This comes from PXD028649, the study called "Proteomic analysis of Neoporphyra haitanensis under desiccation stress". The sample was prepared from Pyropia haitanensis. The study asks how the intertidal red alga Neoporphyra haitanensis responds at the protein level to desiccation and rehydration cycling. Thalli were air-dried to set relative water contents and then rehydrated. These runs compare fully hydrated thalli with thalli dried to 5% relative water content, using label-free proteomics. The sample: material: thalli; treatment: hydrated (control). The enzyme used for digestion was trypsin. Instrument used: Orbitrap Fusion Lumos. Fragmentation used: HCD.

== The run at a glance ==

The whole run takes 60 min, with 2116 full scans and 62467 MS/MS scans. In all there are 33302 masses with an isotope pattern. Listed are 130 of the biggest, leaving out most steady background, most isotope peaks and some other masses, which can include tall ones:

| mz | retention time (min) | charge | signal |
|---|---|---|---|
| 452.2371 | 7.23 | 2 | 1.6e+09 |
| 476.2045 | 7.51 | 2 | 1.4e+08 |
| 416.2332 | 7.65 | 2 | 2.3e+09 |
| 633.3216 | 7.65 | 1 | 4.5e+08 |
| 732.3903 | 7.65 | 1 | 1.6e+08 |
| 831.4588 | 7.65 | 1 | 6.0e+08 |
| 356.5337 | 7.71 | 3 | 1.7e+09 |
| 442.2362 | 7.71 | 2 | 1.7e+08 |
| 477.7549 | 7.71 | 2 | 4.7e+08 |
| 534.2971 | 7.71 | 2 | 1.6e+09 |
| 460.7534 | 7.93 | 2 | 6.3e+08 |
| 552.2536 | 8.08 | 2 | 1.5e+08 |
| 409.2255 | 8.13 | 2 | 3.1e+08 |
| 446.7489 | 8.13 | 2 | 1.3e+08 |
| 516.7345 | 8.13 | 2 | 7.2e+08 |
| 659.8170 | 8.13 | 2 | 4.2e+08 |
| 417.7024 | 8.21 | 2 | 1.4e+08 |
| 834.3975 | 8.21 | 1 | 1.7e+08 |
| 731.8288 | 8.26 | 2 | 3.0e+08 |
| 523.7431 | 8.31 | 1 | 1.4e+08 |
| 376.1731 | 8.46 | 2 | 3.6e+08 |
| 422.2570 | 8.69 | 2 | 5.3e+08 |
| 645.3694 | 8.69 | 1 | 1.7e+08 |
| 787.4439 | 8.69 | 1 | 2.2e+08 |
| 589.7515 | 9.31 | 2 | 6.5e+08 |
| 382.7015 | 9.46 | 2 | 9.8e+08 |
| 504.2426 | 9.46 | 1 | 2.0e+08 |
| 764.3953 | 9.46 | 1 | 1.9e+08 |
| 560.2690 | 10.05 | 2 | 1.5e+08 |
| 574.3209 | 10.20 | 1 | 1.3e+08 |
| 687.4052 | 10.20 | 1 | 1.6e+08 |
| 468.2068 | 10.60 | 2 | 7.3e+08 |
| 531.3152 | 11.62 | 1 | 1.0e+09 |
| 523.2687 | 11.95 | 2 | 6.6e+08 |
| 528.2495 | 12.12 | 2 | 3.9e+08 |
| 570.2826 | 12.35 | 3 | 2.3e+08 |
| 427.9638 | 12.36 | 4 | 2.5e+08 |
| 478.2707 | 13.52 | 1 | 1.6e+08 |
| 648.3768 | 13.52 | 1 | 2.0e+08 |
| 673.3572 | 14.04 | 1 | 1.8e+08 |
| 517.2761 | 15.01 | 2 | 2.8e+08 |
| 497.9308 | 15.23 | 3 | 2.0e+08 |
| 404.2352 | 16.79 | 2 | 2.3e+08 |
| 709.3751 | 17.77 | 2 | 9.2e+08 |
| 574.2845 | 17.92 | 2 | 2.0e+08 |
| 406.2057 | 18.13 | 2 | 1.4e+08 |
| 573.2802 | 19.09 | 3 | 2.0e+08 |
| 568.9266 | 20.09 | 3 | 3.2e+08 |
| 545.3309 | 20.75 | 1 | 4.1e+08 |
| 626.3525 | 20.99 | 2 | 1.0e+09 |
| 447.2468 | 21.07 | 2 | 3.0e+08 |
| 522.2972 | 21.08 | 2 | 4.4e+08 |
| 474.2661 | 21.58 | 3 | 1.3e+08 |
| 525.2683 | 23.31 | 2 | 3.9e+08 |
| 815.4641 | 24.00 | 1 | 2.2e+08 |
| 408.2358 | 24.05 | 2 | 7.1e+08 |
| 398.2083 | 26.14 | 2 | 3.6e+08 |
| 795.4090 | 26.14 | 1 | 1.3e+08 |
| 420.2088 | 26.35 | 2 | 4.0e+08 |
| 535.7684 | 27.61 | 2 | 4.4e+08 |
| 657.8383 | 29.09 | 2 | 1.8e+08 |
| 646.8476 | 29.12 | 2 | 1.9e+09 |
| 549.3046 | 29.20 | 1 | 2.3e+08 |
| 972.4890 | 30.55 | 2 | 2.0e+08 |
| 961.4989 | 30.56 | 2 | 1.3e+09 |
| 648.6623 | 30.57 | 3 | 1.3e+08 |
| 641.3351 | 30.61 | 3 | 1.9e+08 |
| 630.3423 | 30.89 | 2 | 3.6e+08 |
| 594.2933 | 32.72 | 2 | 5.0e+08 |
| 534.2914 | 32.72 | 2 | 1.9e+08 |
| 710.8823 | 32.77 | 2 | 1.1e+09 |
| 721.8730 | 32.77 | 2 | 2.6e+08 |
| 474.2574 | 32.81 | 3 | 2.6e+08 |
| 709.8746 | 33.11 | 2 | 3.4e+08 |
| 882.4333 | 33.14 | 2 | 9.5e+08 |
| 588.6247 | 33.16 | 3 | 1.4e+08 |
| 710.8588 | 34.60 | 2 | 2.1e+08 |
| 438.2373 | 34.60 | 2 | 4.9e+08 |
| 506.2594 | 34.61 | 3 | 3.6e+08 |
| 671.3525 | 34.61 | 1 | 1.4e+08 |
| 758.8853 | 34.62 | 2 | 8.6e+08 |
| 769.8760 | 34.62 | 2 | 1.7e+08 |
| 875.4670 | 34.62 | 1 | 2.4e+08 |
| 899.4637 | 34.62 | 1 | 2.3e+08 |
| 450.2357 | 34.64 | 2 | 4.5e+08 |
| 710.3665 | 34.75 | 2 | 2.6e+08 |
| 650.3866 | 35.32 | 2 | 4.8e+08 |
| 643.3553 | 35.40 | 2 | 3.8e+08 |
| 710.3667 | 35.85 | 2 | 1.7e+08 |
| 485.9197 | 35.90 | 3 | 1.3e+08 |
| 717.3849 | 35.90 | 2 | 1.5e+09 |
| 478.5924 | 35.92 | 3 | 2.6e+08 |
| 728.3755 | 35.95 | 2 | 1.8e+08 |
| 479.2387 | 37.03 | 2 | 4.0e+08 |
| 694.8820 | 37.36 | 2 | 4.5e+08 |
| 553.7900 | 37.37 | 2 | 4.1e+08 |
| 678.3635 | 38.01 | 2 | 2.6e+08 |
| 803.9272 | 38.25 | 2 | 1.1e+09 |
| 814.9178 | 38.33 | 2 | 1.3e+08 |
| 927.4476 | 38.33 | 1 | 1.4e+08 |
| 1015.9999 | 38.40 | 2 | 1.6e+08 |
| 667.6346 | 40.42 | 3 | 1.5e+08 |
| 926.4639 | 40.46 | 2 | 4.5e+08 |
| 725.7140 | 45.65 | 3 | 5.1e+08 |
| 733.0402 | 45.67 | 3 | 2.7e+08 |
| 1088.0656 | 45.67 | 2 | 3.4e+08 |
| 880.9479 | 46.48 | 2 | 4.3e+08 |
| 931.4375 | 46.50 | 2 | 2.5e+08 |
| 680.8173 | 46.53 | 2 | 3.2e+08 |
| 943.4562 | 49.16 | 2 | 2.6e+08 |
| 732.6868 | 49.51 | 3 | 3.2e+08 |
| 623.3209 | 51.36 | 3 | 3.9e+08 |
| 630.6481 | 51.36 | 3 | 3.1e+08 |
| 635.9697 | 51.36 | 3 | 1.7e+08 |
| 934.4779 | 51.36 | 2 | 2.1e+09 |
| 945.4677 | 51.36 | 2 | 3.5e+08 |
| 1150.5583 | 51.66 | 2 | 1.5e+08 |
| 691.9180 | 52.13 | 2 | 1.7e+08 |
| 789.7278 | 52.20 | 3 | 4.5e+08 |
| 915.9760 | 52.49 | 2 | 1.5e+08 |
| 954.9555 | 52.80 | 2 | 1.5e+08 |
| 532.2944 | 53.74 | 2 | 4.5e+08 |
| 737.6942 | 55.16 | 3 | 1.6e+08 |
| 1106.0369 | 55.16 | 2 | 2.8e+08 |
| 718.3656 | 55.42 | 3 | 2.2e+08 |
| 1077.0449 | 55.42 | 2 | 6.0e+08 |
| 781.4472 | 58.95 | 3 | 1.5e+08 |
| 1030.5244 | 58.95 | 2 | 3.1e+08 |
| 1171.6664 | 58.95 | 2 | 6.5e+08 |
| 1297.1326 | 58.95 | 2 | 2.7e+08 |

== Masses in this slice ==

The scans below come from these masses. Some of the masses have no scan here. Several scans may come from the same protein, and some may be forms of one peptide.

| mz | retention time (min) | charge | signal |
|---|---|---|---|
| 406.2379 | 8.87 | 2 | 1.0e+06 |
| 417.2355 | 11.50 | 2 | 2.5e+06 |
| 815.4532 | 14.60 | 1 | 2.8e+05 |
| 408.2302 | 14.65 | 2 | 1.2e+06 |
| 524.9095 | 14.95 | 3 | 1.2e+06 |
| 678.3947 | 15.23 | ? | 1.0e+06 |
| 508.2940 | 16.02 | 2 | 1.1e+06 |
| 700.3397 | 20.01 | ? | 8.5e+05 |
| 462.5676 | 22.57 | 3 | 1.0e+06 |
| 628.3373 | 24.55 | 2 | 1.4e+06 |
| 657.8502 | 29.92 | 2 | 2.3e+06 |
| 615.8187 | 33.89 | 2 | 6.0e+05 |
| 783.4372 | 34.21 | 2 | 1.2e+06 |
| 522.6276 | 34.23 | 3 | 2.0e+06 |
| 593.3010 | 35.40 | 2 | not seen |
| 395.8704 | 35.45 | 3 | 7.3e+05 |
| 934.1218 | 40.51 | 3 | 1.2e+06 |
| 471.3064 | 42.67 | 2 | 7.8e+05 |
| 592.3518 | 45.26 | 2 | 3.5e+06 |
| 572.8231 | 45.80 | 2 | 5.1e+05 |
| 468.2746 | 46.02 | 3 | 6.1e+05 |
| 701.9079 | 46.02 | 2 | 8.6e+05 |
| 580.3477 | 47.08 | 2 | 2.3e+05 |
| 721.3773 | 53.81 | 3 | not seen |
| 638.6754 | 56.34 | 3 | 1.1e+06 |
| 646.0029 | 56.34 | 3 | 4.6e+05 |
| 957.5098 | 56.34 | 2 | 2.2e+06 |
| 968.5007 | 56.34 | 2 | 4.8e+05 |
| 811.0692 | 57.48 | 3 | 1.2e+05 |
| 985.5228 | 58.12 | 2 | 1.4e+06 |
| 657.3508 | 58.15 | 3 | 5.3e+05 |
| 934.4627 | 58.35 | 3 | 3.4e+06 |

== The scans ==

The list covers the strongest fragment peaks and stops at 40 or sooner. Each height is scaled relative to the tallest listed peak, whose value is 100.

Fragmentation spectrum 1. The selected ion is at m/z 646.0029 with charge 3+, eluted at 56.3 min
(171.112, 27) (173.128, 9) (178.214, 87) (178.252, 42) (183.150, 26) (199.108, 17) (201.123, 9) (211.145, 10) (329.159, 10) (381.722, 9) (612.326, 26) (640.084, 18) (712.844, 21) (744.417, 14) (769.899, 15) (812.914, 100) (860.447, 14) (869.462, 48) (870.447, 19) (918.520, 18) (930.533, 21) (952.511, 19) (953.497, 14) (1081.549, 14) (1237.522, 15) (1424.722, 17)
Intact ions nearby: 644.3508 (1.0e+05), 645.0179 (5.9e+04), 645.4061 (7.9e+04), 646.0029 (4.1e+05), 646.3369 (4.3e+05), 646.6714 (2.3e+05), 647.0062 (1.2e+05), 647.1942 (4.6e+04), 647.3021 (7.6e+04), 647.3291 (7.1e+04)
Leading candidate: TPISIDEVESVENILQK + a sodium ion in place of a proton (+21.982 Da) (site open)
Reliability: 40%
Peaks accounted for: y(6) = 744.417; y(8) = 930.533; y(9) = 1081.549; y(12)++ = 712.844; y(14)++ = 812.914; y(15)++ = 869.462; b(2) = 199.108; y(15)-H2O++ = 860.447; a(2) = 171.112; IS-CO internal = 173.128; PI-CO internal = 183.150; IS internal = 201.123; PI internal = 211.145

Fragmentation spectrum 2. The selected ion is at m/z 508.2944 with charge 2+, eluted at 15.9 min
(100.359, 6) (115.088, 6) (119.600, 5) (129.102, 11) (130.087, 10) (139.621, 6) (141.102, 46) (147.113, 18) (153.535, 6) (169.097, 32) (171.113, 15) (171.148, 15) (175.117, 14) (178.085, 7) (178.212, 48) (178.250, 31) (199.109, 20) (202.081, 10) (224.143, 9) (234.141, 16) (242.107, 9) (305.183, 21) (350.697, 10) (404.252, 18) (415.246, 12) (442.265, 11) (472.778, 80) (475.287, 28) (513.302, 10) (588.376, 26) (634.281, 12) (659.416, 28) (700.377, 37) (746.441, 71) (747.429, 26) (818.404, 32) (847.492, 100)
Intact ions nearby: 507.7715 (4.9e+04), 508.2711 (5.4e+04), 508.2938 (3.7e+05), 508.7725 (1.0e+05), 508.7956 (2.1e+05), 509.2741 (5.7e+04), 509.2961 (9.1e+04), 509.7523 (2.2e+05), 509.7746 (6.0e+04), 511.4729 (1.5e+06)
Leading candidate: APTSALAVASK
Reliability: 99%
Peaks accounted for: y(1) = 147.113; y(2) = 234.141; y(3) = 305.183; y(4) = 404.252; y(5) = 475.287; y(6) = 588.376; y(7) = 659.416; y(8) = 746.441; y(9) = 847.492; y(10)++ = 472.778; b(2) = 169.097; y(1)-H2O = 129.102; y(1)-NH3 = 130.087; y(9)-H2O++ = 415.246; a(2) = 141.102; AV internal = 171.113; PT internal = 199.109

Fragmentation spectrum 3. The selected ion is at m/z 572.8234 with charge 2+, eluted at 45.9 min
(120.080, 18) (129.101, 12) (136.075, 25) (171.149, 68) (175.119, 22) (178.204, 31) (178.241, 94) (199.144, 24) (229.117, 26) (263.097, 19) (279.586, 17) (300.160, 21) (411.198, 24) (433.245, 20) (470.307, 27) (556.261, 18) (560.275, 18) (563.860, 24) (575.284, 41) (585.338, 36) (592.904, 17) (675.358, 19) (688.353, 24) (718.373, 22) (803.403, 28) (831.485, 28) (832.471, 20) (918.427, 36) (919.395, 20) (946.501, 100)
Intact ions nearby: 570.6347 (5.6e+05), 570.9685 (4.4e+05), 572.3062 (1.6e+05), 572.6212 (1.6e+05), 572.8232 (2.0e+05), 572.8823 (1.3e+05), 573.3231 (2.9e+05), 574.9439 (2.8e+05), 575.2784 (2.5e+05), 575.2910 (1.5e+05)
Leading candidate: VVDFVDVVPR
Reliability: 90%
Peaks accounted for: y(1) = 175.119; y(4) = 470.307; y(5) = 585.338; y(7) = 831.485; y(8) = 946.501; b(2) = 199.144; a(2) = 171.149; immonium F = 120.080

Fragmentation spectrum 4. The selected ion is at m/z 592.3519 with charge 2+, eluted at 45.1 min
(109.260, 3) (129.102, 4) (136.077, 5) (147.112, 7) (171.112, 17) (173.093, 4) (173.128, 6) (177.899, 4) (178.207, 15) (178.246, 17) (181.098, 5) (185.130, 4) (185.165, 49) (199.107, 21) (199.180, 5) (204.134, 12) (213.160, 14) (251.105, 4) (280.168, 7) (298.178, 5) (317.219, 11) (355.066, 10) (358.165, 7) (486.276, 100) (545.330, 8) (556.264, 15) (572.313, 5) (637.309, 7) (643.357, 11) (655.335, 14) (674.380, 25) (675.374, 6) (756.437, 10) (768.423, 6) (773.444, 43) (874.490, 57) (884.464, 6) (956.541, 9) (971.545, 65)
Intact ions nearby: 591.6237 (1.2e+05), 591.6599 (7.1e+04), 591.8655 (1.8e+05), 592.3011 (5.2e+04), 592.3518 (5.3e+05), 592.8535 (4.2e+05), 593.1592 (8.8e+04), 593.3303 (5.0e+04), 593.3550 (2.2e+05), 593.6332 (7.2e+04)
Leading candidate: LVPTVEEVLGK
Reliability: 99%
Peaks accounted for: y(1) = 147.112; y(2) = 204.134; y(3) = 317.219; y(5) = 545.330; y(6) = 674.380; y(7) = 773.444; y(8) = 874.490; y(9) = 971.545; y(9)++ = 486.276; b(2) = 213.160; b(7) = 768.423; y(1)-H2O = 129.102; a(2) = 185.165; LG internal = 171.112; PT-H2O internal = 181.098; PT internal = 199.107; VPT-H2O internal = 280.168; VPT internal = 298.178; VEE internal = 358.165; PTVEE internal = 556.264; PTVEEV internal = 655.335

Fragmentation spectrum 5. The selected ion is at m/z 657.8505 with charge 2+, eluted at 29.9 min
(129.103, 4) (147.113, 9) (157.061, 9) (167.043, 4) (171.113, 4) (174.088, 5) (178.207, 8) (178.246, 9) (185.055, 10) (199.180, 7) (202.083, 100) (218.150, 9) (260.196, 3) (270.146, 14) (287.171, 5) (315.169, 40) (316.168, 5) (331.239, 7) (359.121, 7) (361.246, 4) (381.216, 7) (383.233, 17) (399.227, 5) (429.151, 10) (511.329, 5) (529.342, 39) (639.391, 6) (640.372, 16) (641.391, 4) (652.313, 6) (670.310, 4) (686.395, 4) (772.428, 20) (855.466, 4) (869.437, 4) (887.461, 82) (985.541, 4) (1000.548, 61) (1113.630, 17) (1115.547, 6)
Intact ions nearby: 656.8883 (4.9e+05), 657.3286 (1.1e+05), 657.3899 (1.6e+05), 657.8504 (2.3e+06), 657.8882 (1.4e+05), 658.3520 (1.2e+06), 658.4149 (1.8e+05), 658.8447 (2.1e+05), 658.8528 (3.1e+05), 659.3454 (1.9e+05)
Leading candidate: SNLLDDQPTLAK
Reliability: 99%
Peaks accounted for: y(1) = 147.113; y(2) = 218.150; y(3) = 331.239; y(5) = 529.342; y(7) = 772.428; y(8) = 887.461; y(9) = 1000.548; y(10) = 1113.630; b(2) = 202.083; b(3) = 315.169; y(1)-H2O = 129.103; y(5)-H2O = 511.329; y(6)-H2O = 639.391; y(6)-NH3 = 640.372; y(8)-H2O = 869.437; b(2)-NH3 = 185.055; a(2) = 174.088; a(3) = 287.171; DDQ internal = 359.121; PTLA internal = 383.233

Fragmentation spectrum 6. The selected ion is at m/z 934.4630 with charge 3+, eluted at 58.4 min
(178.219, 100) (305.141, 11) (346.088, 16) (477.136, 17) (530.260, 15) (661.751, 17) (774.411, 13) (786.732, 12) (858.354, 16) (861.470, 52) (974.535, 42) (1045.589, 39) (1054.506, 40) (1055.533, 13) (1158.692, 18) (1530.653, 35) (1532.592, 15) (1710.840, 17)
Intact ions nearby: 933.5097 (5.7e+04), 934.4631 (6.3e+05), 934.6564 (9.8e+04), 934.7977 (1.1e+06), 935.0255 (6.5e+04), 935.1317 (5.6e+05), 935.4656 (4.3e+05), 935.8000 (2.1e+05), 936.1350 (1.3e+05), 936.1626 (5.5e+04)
Leading candidate: FDSVHTNGPVMDDDILAISEISNAIK
Reliability: 60%
Peaks accounted for: y(8) = 861.470; y(9) = 974.535; y(10) = 1045.589; y(11) = 1158.692; b(10) = 1054.506; DDD internal = 346.088

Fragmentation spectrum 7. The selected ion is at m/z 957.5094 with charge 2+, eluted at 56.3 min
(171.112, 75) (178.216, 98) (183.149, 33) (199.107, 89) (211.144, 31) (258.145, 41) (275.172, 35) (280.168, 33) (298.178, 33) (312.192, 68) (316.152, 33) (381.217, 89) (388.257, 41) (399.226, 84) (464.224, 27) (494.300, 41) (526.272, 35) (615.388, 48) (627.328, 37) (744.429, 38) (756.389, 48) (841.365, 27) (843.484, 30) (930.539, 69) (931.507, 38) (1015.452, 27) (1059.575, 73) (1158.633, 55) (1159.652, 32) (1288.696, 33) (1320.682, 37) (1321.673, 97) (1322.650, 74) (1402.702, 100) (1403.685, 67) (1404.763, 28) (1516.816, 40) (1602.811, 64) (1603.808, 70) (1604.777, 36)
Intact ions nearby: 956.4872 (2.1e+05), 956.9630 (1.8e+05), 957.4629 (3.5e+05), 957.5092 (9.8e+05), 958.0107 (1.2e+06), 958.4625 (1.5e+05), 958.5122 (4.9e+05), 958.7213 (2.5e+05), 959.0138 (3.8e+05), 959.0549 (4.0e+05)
Leading candidate: TPISIDEVESVENILQK
Reliability: 99%
Peaks accounted for: y(2) = 275.172; y(3) = 388.257; y(5) = 615.388; y(6) = 744.429; y(7) = 843.484; y(8) = 930.539; y(9) = 1059.575; y(10) = 1158.633; y(12) = 1402.702; y(14) = 1602.811; b(2) = 199.107; b(3) = 312.192; b(4) = 399.226; b(6) = 627.328; b(7) = 756.389; y(2)-NH3 = 258.145; b(4)-H2O = 381.217; b(5)-H2O = 494.300; a(2) = 171.112; PI-CO internal = 183.149; PI internal = 211.144; PIS-H2O internal = 280.168; PIS internal = 298.178; SID internal = 316.152; y(14) isotope = 1603.808

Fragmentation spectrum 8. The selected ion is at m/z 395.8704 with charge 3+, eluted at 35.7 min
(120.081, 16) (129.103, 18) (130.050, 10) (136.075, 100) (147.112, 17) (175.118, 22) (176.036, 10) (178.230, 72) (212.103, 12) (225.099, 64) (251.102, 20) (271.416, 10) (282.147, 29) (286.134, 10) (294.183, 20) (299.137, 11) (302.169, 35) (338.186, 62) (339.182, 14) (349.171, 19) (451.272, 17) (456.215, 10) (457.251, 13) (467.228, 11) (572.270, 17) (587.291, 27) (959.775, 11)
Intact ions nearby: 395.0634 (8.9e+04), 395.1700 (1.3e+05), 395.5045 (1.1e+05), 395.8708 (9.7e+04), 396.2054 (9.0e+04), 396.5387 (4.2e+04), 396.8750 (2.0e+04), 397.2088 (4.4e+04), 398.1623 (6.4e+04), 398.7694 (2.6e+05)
Leading candidate: SHILYDYFK
Reliability: 99%
Peaks accounted for: y(1) = 147.112; y(2) = 294.183; y(3) = 457.251; y(4) = 572.270; b(2) = 225.099; b(3) = 338.186; b(4) = 451.272; y(1)-H2O = 129.103; immonium F = 120.081; immonium Y = 136.075

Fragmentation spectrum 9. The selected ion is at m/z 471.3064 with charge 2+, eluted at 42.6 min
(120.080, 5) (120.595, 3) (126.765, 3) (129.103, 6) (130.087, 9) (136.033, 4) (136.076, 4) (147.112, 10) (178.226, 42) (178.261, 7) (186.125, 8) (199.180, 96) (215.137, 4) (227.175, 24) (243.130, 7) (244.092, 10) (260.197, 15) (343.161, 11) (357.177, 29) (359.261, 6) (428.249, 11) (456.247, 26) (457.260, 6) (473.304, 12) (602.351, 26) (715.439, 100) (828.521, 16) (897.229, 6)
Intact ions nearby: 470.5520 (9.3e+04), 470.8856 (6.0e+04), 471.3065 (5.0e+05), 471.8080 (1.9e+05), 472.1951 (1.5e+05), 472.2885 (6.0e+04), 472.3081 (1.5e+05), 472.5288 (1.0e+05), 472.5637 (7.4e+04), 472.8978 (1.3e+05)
Leading candidate: LIIENVLK
Reliability: 99%
Peaks accounted for: y(1) = 147.112; y(2) = 260.197; y(3) = 359.261; y(4) = 473.304; y(5) = 602.351; y(6) = 715.439; y(7) = 828.521; b(2) = 227.175; y(1)-H2O = 129.103; y(1)-NH3 = 130.087; a(2) = 199.180; EN internal = 244.092; ENV internal = 343.161; IEN internal = 357.177; IENV internal = 456.247

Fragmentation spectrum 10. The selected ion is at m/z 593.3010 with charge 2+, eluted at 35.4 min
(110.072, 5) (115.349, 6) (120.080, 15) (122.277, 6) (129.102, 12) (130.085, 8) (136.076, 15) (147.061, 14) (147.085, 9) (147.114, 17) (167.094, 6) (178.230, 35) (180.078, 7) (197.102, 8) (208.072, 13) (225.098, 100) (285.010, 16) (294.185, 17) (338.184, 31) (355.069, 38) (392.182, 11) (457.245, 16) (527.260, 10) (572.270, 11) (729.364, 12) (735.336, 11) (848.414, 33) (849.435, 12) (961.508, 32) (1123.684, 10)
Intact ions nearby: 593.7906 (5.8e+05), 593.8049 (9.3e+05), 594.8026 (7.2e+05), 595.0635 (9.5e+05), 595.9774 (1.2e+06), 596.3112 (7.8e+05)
The same neutral mass as scan 8, at another charge and at about the same time. The peaks in common include scan 8's b(2), b(3), y(1), y(2), y(3) and y(4).
Leading candidate: SHILYDYFK
Reliability: 99%
Peaks accounted for: y(1) = 147.114; y(2) = 294.185; y(3) = 457.245; y(4) = 572.270; y(5) = 735.336; y(6) = 848.414; y(7) = 961.508; b(2) = 225.098; b(3) = 338.184; b(6) = 729.364; y(1)-H2O = 129.102; y(1)-NH3 = 130.085; a(2) = 197.102; LYD internal = 392.182; immonium H = 110.072; immonium F = 120.080; immonium Y = 136.076

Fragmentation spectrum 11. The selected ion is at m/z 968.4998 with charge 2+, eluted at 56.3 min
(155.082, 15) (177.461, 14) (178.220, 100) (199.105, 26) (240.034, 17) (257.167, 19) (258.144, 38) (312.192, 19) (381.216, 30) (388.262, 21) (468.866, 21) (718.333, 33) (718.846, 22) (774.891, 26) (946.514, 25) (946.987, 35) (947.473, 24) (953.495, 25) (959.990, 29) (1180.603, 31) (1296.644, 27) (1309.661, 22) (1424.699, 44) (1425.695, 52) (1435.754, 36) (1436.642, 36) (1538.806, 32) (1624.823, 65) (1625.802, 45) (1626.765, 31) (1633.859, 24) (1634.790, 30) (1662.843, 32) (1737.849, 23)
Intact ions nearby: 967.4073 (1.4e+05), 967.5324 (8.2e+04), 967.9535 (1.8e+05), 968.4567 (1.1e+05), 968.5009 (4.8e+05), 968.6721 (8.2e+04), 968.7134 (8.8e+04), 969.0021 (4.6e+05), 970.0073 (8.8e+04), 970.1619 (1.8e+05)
Leading candidate: TPISIDEVESVENILQK, carrying a sodium ion in place of a proton (+21.982 Da) at an undetermined site
Reliability: 40%
Peaks accounted for: y(3) = 388.262; y(10) = 1180.603; y(11) = 1309.661; y(12) = 1424.699; y(14) = 1624.823; b(2) = 199.105; b(3) = 312.192; y(2)-NH3 = 258.144; b(4)-H2O = 381.216; parent-NH3++ = 959.990; y(12) isotope = 1425.695

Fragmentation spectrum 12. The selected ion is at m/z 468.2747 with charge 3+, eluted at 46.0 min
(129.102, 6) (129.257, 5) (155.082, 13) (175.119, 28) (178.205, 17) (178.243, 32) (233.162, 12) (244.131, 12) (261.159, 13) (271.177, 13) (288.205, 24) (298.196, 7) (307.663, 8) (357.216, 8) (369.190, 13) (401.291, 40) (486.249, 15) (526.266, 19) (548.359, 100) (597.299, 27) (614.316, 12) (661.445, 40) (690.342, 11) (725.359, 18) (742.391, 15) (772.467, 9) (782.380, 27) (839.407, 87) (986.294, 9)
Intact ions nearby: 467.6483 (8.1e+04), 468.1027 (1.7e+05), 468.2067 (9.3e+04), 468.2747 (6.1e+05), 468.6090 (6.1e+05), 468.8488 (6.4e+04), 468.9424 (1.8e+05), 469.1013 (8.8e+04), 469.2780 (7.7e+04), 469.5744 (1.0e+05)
Leading candidate: DKLEQQLFLIR
Reliability: 99%
Peaks accounted for: y(1) = 175.119; y(2) = 288.205; y(3) = 401.291; y(4) = 548.359; y(5) = 661.445; b(2) = 244.131; b(3) = 357.216; b(5) = 614.316; b(5)++ = 307.663; y(2)-NH3 = 271.177; b(6)-NH3 = 725.359; LF internal = 261.159

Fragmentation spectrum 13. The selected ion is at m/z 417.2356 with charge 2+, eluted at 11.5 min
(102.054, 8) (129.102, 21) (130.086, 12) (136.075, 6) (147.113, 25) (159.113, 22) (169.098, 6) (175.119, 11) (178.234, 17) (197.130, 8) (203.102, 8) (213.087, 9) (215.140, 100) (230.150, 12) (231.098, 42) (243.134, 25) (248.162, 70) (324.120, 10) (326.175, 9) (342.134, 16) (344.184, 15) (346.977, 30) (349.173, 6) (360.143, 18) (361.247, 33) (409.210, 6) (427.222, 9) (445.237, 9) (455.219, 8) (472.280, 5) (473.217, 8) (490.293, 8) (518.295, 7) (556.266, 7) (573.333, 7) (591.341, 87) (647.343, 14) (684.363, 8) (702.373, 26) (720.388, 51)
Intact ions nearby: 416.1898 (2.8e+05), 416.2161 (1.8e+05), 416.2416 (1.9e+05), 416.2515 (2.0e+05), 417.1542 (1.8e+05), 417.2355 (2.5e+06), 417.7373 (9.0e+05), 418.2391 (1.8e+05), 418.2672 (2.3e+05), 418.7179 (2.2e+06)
Leading candidate: LETEITK
Reliability: 99%
Peaks accounted for: y(1) = 147.113; y(2) = 248.162; y(3) = 361.247; y(4) = 490.293; y(5) = 591.341; y(6) = 720.388; b(2) = 243.134; b(3) = 344.184; b(4) = 473.217; y(1)-H2O = 129.102; y(1)-NH3 = 130.086; y(2)-H2O = 230.150; y(4)-H2O = 472.280; y(5)-H2O = 573.333; y(6)-H2O = 702.373; b(3)-H2O = 326.175; b(4)-H2O = 455.219; a(2) = 215.140; ET-CO internal = 203.102; ET-H2O internal = 213.087; ET internal = 231.098; ETE-H2O internal = 342.134; ETE internal = 360.143; immonium E = 102.054

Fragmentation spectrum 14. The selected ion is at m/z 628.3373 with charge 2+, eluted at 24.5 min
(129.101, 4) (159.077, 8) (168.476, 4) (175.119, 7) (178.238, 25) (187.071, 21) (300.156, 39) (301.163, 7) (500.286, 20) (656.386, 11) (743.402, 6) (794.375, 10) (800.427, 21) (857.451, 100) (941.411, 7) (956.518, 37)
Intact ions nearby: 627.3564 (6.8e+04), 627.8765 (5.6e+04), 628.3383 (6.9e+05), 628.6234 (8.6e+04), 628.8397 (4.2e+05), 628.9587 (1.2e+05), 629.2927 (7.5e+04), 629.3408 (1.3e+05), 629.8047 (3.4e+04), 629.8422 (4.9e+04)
Leading candidate: DALVGGSGVPVER
Reliability: 99%
Peaks accounted for: y(1) = 175.119; y(4) = 500.286; y(7) = 743.402; y(8) = 800.427; y(9) = 857.451; y(10) = 956.518; b(2) = 187.071; b(3) = 300.156; a(2) = 159.077

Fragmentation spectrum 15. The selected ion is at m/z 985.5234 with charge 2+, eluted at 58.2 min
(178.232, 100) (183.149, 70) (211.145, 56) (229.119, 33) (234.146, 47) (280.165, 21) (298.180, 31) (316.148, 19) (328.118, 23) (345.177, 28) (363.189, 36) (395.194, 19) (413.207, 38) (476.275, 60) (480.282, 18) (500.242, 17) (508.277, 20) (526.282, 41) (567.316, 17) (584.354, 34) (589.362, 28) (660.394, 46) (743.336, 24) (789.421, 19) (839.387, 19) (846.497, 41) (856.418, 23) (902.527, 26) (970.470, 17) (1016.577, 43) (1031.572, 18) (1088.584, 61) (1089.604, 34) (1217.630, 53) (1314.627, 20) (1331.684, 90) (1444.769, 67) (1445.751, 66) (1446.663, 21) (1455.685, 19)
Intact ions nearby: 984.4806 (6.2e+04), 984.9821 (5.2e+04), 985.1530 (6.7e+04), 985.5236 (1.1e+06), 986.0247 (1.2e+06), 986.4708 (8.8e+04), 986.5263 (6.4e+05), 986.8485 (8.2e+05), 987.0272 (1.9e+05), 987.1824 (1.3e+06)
Leading candidate: LDSPIINEGELEAIIESK
Reliability: 99%
Peaks accounted for: y(2) = 234.146; y(3) = 363.189; y(4) = 476.275; y(5) = 589.362; y(6) = 660.394; y(8) = 902.527; y(9) = 1031.572; y(10) = 1088.584; y(11) = 1217.630; y(12) = 1331.684; y(13) = 1444.769; b(2) = 229.119; b(3) = 316.148; b(4) = 413.207; b(5) = 526.282; y(3)-H2O = 345.177; y(12)-NH3 = 1314.627; b(4)-H2O = 395.194; b(5)-H2O = 508.277; PI-CO internal = 183.149; PI internal = 211.145; SPI-H2O internal = 280.165; SPI internal = 298.180; PIINE internal = 567.316

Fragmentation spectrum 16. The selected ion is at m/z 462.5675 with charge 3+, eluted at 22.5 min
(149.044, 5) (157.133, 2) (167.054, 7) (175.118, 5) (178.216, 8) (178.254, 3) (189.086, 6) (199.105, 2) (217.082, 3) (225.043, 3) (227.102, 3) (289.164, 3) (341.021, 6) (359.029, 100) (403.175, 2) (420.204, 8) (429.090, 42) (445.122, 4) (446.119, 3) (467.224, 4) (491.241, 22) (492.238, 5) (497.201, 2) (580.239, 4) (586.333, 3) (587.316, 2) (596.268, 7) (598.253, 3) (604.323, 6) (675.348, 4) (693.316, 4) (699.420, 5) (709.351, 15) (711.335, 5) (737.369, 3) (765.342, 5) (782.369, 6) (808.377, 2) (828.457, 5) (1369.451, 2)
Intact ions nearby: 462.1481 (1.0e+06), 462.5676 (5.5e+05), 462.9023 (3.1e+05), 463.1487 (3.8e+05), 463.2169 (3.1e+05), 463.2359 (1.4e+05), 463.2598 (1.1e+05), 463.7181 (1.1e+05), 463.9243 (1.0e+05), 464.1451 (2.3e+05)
Leading candidate: ETHETLAIAMNR
Reliability: 99%
Peaks accounted for: y(1) = 175.118; y(2) = 289.164; y(3) = 420.204; y(4) = 491.241; y(5) = 604.323; b(4) = 497.201; b(5) = 598.253; b(6) = 711.335; b(7) = 782.369; y(3)-NH3 = 403.175; b(5)-H2O = 580.239; b(6)-H2O = 693.316

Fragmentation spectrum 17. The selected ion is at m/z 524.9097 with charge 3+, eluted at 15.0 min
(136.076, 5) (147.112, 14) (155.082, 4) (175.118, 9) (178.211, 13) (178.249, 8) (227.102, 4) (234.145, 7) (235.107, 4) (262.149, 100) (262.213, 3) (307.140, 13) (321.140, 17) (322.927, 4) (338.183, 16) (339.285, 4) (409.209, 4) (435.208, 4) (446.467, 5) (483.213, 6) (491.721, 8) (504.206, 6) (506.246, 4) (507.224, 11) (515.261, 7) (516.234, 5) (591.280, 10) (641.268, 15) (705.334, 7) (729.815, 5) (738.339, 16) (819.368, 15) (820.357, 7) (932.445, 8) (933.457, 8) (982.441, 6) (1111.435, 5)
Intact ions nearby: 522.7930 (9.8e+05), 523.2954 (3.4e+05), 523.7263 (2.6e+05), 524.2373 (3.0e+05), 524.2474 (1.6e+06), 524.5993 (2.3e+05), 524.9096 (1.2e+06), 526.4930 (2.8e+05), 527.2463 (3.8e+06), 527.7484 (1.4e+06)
Leading candidate: PGGEYHINNPEMSK
Reliability: 99%
Peaks accounted for: y(1) = 147.112; y(2) = 234.145; y(5) = 591.280; y(6) = 705.334; y(7) = 819.368; y(8) = 932.445; y(13)++ = 738.339; b(2) = 155.082; b(5) = 504.206; b(6) = 641.268; b(6)++ = 321.140; b(9) = 982.441; b(9)++ = 491.721; y(13)-NH3++ = 729.815; b(9)-NH3++ = 483.213; immonium Y = 136.076

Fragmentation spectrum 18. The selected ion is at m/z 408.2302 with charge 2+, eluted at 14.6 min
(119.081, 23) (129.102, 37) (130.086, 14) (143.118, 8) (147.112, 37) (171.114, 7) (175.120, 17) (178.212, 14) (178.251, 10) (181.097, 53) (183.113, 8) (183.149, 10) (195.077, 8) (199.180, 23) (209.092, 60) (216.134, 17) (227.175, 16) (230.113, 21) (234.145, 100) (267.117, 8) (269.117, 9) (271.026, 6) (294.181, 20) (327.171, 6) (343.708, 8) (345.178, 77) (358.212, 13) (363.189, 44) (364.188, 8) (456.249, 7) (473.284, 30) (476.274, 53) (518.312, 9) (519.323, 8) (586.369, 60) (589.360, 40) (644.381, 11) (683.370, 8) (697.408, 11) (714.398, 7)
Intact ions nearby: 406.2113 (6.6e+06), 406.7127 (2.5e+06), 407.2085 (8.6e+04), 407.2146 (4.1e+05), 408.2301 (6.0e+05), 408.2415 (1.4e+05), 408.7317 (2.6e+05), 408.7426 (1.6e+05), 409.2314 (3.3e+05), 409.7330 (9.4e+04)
Leading candidate: EPLLESK
Reliability: 98%
Peaks accounted for: y(1) = 147.112; y(2) = 234.145; y(3) = 363.189; y(4) = 476.274; y(5) = 589.360; y(6)++ = 343.708; y(1)-H2O = 129.102; y(1)-NH3 = 130.086; y(2)-H2O = 216.134; y(3)-H2O = 345.178; b(2)-H2O = 209.092; LL-CO internal = 199.180; LL internal = 227.175

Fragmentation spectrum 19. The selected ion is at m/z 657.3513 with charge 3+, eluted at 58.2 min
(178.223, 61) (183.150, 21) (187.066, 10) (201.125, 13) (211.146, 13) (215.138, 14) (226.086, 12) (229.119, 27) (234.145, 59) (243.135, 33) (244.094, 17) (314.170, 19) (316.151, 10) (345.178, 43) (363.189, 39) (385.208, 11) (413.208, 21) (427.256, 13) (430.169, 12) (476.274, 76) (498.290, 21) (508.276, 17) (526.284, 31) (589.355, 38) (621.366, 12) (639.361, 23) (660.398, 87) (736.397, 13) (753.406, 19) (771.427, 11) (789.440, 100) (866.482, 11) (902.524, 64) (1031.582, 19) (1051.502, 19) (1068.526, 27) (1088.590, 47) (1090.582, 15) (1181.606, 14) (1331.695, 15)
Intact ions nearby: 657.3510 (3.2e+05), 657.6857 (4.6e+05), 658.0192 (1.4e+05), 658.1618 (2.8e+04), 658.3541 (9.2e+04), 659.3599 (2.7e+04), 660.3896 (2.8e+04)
Same neutral mass as scan 15, in a different charge state and at about the same time. The peaks in common include that scan's y(3), y(4), y(5), y(6), y(8), y(9), y(10) and y(12).
Leading candidate: LDSPIINEGELEAIIESK
Reliability: 99%
Peaks accounted for: y(2) = 234.145; y(3) = 363.189; y(4) = 476.274; y(5) = 589.355; y(6) = 660.398; y(7) = 789.440; y(8) = 902.524; y(9) = 1031.582; y(10) = 1088.590; y(12) = 1331.695; b(2) = 229.119; b(3) = 316.151; b(4) = 413.208; b(5) = 526.284; b(7) = 753.406; b(10) = 1068.526; b(11) = 1181.606; y(3)-H2O = 345.178; y(7)-H2O = 771.427; b(5)-H2O = 508.276; b(6)-H2O = 621.366; b(7)-NH3 = 736.397; b(10)-NH3 = 1051.502; a(2) = 201.125; a(4) = 385.208; PI-CO internal = 183.150; PI internal = 211.146; EL-CO internal = 215.138; EL internal = 243.135; NE internal = 244.094; LEAI internal = 427.256

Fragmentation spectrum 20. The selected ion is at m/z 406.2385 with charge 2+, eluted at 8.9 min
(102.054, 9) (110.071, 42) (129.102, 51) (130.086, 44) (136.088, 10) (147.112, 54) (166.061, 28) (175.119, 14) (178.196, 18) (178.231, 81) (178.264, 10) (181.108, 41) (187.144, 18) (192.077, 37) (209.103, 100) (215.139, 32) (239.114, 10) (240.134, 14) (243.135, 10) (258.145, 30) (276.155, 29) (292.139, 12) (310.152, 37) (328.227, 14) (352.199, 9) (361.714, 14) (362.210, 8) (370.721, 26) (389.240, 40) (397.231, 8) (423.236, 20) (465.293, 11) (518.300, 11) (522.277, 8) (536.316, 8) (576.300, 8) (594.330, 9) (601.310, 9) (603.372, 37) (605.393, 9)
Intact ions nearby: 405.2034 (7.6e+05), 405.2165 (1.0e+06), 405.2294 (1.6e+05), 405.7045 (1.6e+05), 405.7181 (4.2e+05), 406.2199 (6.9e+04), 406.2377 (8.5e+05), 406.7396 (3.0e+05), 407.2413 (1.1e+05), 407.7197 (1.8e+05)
Leading candidate: AHTILEK
Reliability: 99%
Peaks accounted for: y(1) = 147.112; y(2) = 276.155; y(3) = 389.240; y(5) = 603.372; y(6)++ = 370.721; b(2) = 209.103; b(3) = 310.152; b(4) = 423.236; b(5) = 536.316; y(1)-H2O = 129.102; y(1)-NH3 = 130.086; y(2)-H2O = 258.145; y(6)-H2O++ = 361.714; y(6)-NH3++ = 362.210; b(3)-H2O = 292.139; b(5)-H2O = 518.300; a(2) = 181.108; parent-H2O++ = 397.231; TI-CO internal = 187.144; TI internal = 215.139; HT internal = 239.114; LE internal = 243.135; HTI internal = 352.199; immonium E = 102.054; immonium H = 110.071

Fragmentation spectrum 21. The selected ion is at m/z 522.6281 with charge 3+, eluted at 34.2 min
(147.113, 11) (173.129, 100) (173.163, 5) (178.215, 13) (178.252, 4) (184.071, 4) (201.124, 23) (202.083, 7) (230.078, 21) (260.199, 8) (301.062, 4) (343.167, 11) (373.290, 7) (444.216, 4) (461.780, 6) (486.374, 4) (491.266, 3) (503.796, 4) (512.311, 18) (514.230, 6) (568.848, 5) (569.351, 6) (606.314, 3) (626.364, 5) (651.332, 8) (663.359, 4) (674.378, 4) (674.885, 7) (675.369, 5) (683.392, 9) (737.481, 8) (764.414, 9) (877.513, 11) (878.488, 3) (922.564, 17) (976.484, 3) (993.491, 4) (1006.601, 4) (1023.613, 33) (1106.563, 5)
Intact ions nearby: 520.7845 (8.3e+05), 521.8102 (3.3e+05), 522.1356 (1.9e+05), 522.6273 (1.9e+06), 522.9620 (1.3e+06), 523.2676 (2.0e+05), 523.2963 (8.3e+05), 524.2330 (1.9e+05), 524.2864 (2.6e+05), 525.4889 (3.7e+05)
Leading candidate: SLNDITGQNHLLIK
Reliability: 99%
Peaks accounted for: y(1) = 147.113; y(2) = 260.199; y(3) = 373.290; y(4) = 486.374; y(6) = 737.481; y(8) = 922.564; y(8)++ = 461.780; y(9) = 1023.613; y(9)++ = 512.311; y(10)++ = 568.848; y(11)++ = 626.364; y(12)++ = 683.392; b(2) = 201.124; y(9)-NH3++ = 503.796; y(12)-H2O++ = 674.378; y(12)-NH3++ = 674.885; a(2) = 173.129; ND-CO internal = 202.083; ND internal = 230.078; LND internal = 343.167; NDIT internal = 444.216; y(10)++ isotope = 569.351

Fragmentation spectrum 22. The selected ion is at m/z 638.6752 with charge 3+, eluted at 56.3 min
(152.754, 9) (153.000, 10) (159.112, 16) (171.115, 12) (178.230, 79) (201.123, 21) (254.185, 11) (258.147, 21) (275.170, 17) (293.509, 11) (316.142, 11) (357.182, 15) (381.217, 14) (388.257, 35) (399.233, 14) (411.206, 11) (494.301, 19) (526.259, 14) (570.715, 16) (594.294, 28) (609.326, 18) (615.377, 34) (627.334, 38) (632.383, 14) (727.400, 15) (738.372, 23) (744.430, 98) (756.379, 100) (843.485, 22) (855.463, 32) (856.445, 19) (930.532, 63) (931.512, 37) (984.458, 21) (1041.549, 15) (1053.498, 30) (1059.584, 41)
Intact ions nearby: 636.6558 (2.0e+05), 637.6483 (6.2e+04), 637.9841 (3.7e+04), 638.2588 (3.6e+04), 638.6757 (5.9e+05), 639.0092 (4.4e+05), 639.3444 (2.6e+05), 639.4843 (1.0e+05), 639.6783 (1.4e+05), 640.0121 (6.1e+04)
Same neutral mass as scan 7, in a different charge state and at about the same time. The peaks in common include that scan's b(7), y(2), y(3), y(5), y(6), y(7), y(8) and y(9).
Leading candidate: TPISIDEVESVENILQK
Reliability: 98%
Peaks accounted for: y(2) = 275.170; y(3) = 388.257; y(5) = 615.377; y(6) = 744.430; y(7) = 843.485; y(8) = 930.532; y(9) = 1059.584; b(6) = 627.334; b(7) = 756.379; b(8) = 855.463; y(2)-NH3 = 258.147; y(6)-NH3 = 727.400; y(9)-H2O = 1041.549; b(4)-H2O = 381.217; b(5)-H2O = 494.301; b(6)-H2O = 609.326; b(7)-H2O = 738.372; b(10)-H2O = 1053.498; a(2) = 171.115; IS internal = 201.123

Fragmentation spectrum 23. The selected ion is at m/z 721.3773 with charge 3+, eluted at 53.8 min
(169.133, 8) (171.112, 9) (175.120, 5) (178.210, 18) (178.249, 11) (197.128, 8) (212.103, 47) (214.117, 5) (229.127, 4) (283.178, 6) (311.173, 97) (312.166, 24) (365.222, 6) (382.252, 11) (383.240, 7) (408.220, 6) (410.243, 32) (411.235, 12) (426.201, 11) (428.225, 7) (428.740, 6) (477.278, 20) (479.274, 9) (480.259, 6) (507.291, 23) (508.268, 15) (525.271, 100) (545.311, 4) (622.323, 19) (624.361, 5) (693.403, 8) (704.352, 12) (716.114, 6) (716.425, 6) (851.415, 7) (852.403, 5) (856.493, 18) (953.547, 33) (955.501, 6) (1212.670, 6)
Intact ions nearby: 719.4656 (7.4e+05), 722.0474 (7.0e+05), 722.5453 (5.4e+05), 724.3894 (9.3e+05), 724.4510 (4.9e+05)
Leading candidate: AVADAEFFVASTPPTLAGE(me)VR
Reliability: 35%
Peaks accounted for: y(1) = 175.120; y(5) = 545.311; y(8) = 856.493; y(9) = 953.547; y(9)++ = 477.278; y(12) = 1212.670; b(2) = 171.112; y(4)-NH3++ = 229.127

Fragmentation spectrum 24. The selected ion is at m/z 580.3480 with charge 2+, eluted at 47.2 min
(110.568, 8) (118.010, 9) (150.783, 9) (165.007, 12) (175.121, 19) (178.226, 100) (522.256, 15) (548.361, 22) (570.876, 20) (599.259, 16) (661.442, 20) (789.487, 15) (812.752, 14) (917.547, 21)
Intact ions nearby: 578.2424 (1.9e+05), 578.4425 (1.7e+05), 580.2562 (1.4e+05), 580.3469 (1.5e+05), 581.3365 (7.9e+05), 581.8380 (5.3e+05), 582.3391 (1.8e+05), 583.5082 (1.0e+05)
Relative to scan 12, the neutral mass is about 243.12 Da lighter. Shared peaks include scan 12's y(1), y(4) and y(5).
Leading candidate: LEQQLFLIR
Reliability: 95%
Peaks accounted for: y(1) = 175.121; y(4) = 548.361; y(5) = 661.442; y(6) = 789.487; y(7) = 917.547

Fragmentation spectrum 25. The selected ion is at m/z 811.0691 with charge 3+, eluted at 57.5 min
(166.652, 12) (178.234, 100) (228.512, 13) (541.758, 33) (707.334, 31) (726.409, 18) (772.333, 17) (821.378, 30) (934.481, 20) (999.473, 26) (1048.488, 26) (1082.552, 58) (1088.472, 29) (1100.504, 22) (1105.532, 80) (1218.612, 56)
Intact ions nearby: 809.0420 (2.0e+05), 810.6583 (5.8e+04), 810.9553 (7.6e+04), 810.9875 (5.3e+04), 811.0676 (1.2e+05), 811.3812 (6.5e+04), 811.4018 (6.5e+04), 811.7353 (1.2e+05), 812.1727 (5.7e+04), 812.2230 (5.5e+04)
Leading candidate: FVSHN(deam)GEINTLLGNLNWMQSR
Reliability: 80%
Peaks accounted for: y(5) = 707.334; y(6) = 821.378; y(7) = 934.481; y(8) = 1048.488; y(9) = 1105.532; y(10) = 1218.612; b(7) = 772.333; b(9) = 999.473; b(10) = 1100.504; b(10)-H2O++ = 541.758

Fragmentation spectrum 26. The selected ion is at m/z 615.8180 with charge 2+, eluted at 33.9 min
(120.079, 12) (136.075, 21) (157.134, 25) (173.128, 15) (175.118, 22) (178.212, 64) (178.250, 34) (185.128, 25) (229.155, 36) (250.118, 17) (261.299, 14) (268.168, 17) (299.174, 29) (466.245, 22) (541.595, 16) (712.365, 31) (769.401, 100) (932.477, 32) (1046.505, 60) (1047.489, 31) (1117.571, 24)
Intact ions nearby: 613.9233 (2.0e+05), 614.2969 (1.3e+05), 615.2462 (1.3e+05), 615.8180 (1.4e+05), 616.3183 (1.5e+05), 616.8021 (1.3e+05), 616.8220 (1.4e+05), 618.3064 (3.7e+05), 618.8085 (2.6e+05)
Leading candidate: LANYGFVQYR
Reliability: 99%
Peaks accounted for: y(1) = 175.118; y(3) = 466.245; y(5) = 712.365; y(6) = 769.401; y(7) = 932.477; y(8) = 1046.505; b(2) = 185.128; b(3) = 299.174; a(2) = 157.134; immonium F = 120.079; immonium Y = 136.075

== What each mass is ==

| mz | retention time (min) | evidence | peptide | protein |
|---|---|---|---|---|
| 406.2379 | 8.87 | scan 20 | AHTILEK | gltB |
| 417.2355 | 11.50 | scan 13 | LETEITK | gltB |
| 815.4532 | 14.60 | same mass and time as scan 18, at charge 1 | EPLLESK | gltB |
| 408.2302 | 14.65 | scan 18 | EPLLESK | gltB |
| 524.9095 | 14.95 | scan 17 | PGGEYHINNPEMSK | gltB |
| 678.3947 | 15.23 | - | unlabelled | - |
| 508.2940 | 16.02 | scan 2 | APTSALAVASK | Uncharacterized protein (A0ACC3CIZ3) |
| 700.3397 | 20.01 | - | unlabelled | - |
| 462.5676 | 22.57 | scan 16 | ETHETLAIAMNR | gltB |
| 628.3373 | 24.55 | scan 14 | DALVGGSGVPVER | Uncharacterized protein (A0ACC3BX61) |
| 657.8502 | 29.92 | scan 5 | SNLLDDQPTLAK | gltB |
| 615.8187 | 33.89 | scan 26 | LANYGFVQYR | gltB |
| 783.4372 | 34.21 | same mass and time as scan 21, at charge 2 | SLNDITGQNHLLIK | gltB |
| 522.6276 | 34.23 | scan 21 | SLNDITGQNHLLIK | gltB |
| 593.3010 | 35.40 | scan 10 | SHILYDYFK | gltB |
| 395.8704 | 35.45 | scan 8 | SHILYDYFK | gltB |
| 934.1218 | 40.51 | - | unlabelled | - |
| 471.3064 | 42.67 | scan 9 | LIIENVLK | gltB |
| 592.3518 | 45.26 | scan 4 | LVPTVEEVLGK | gltB |
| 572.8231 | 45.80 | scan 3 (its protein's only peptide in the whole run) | VVDFVDVVPR | Uncharacterized protein (A0ACC3C4I2) (rests on one peptide) |
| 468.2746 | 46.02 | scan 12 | DKLEQQLFLIR | gltB |
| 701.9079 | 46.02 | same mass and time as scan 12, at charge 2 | DKLEQQLFLIR | gltB |
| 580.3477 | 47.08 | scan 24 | LEQQLFLIR | gltB |
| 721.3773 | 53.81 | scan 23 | AVADAEFFVASTPPTLAGE(me)VR (only a guess) | Uncharacterized protein (A0ACC3BX61), if the peptide is right |
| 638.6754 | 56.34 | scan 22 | TPISIDEVESVENILQK | gltB |
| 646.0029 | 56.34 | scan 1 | TPISIDEVESVENILQK with a sodium ion in place of a proton (+21.982 Da) (unlocalised) (only a guess) | gltB, if the peptide is right |
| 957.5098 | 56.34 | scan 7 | TPISIDEVESVENILQK | gltB |
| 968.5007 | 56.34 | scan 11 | TPISIDEVESVENILQK + a sodium ion in place of a proton (+21.982 Da) (site open) (only a guess) | gltB, if the peptide is right |
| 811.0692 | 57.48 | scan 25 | FVSHN(deam)GEINTLLGNLNWMQSR (uncertain) | gltB, if the peptide is right |
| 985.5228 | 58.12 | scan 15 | LDSPIINEGELEAIIESK | gltB |
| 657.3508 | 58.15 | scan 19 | LDSPIINEGELEAIIESK | gltB |
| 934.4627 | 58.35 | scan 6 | FDSVHTNGPVMDDDILAISEISNAIK (uncertain) | gltB, if the peptide is right |

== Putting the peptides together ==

- Scans 4, 5, 7, 8, 9, 10, 12, 13, 15, 16, 17, 18, 19, 20, 21, 22, 24 and 26: 15 peptides of Ferredoxin-dependent glutamate synthase (gltB, M9PRB3, Pyropia haitanensis). These scans cover residues 120-127, 138-148, 170-180, 279-285, 521-529, 559-570, 574-591, 813-836, 876-892, 906-917, 1215-1228, 1282-1288 and 1496-1502 of its 1536 residues. Scans 1, 6, 11 and 25 may belong here too.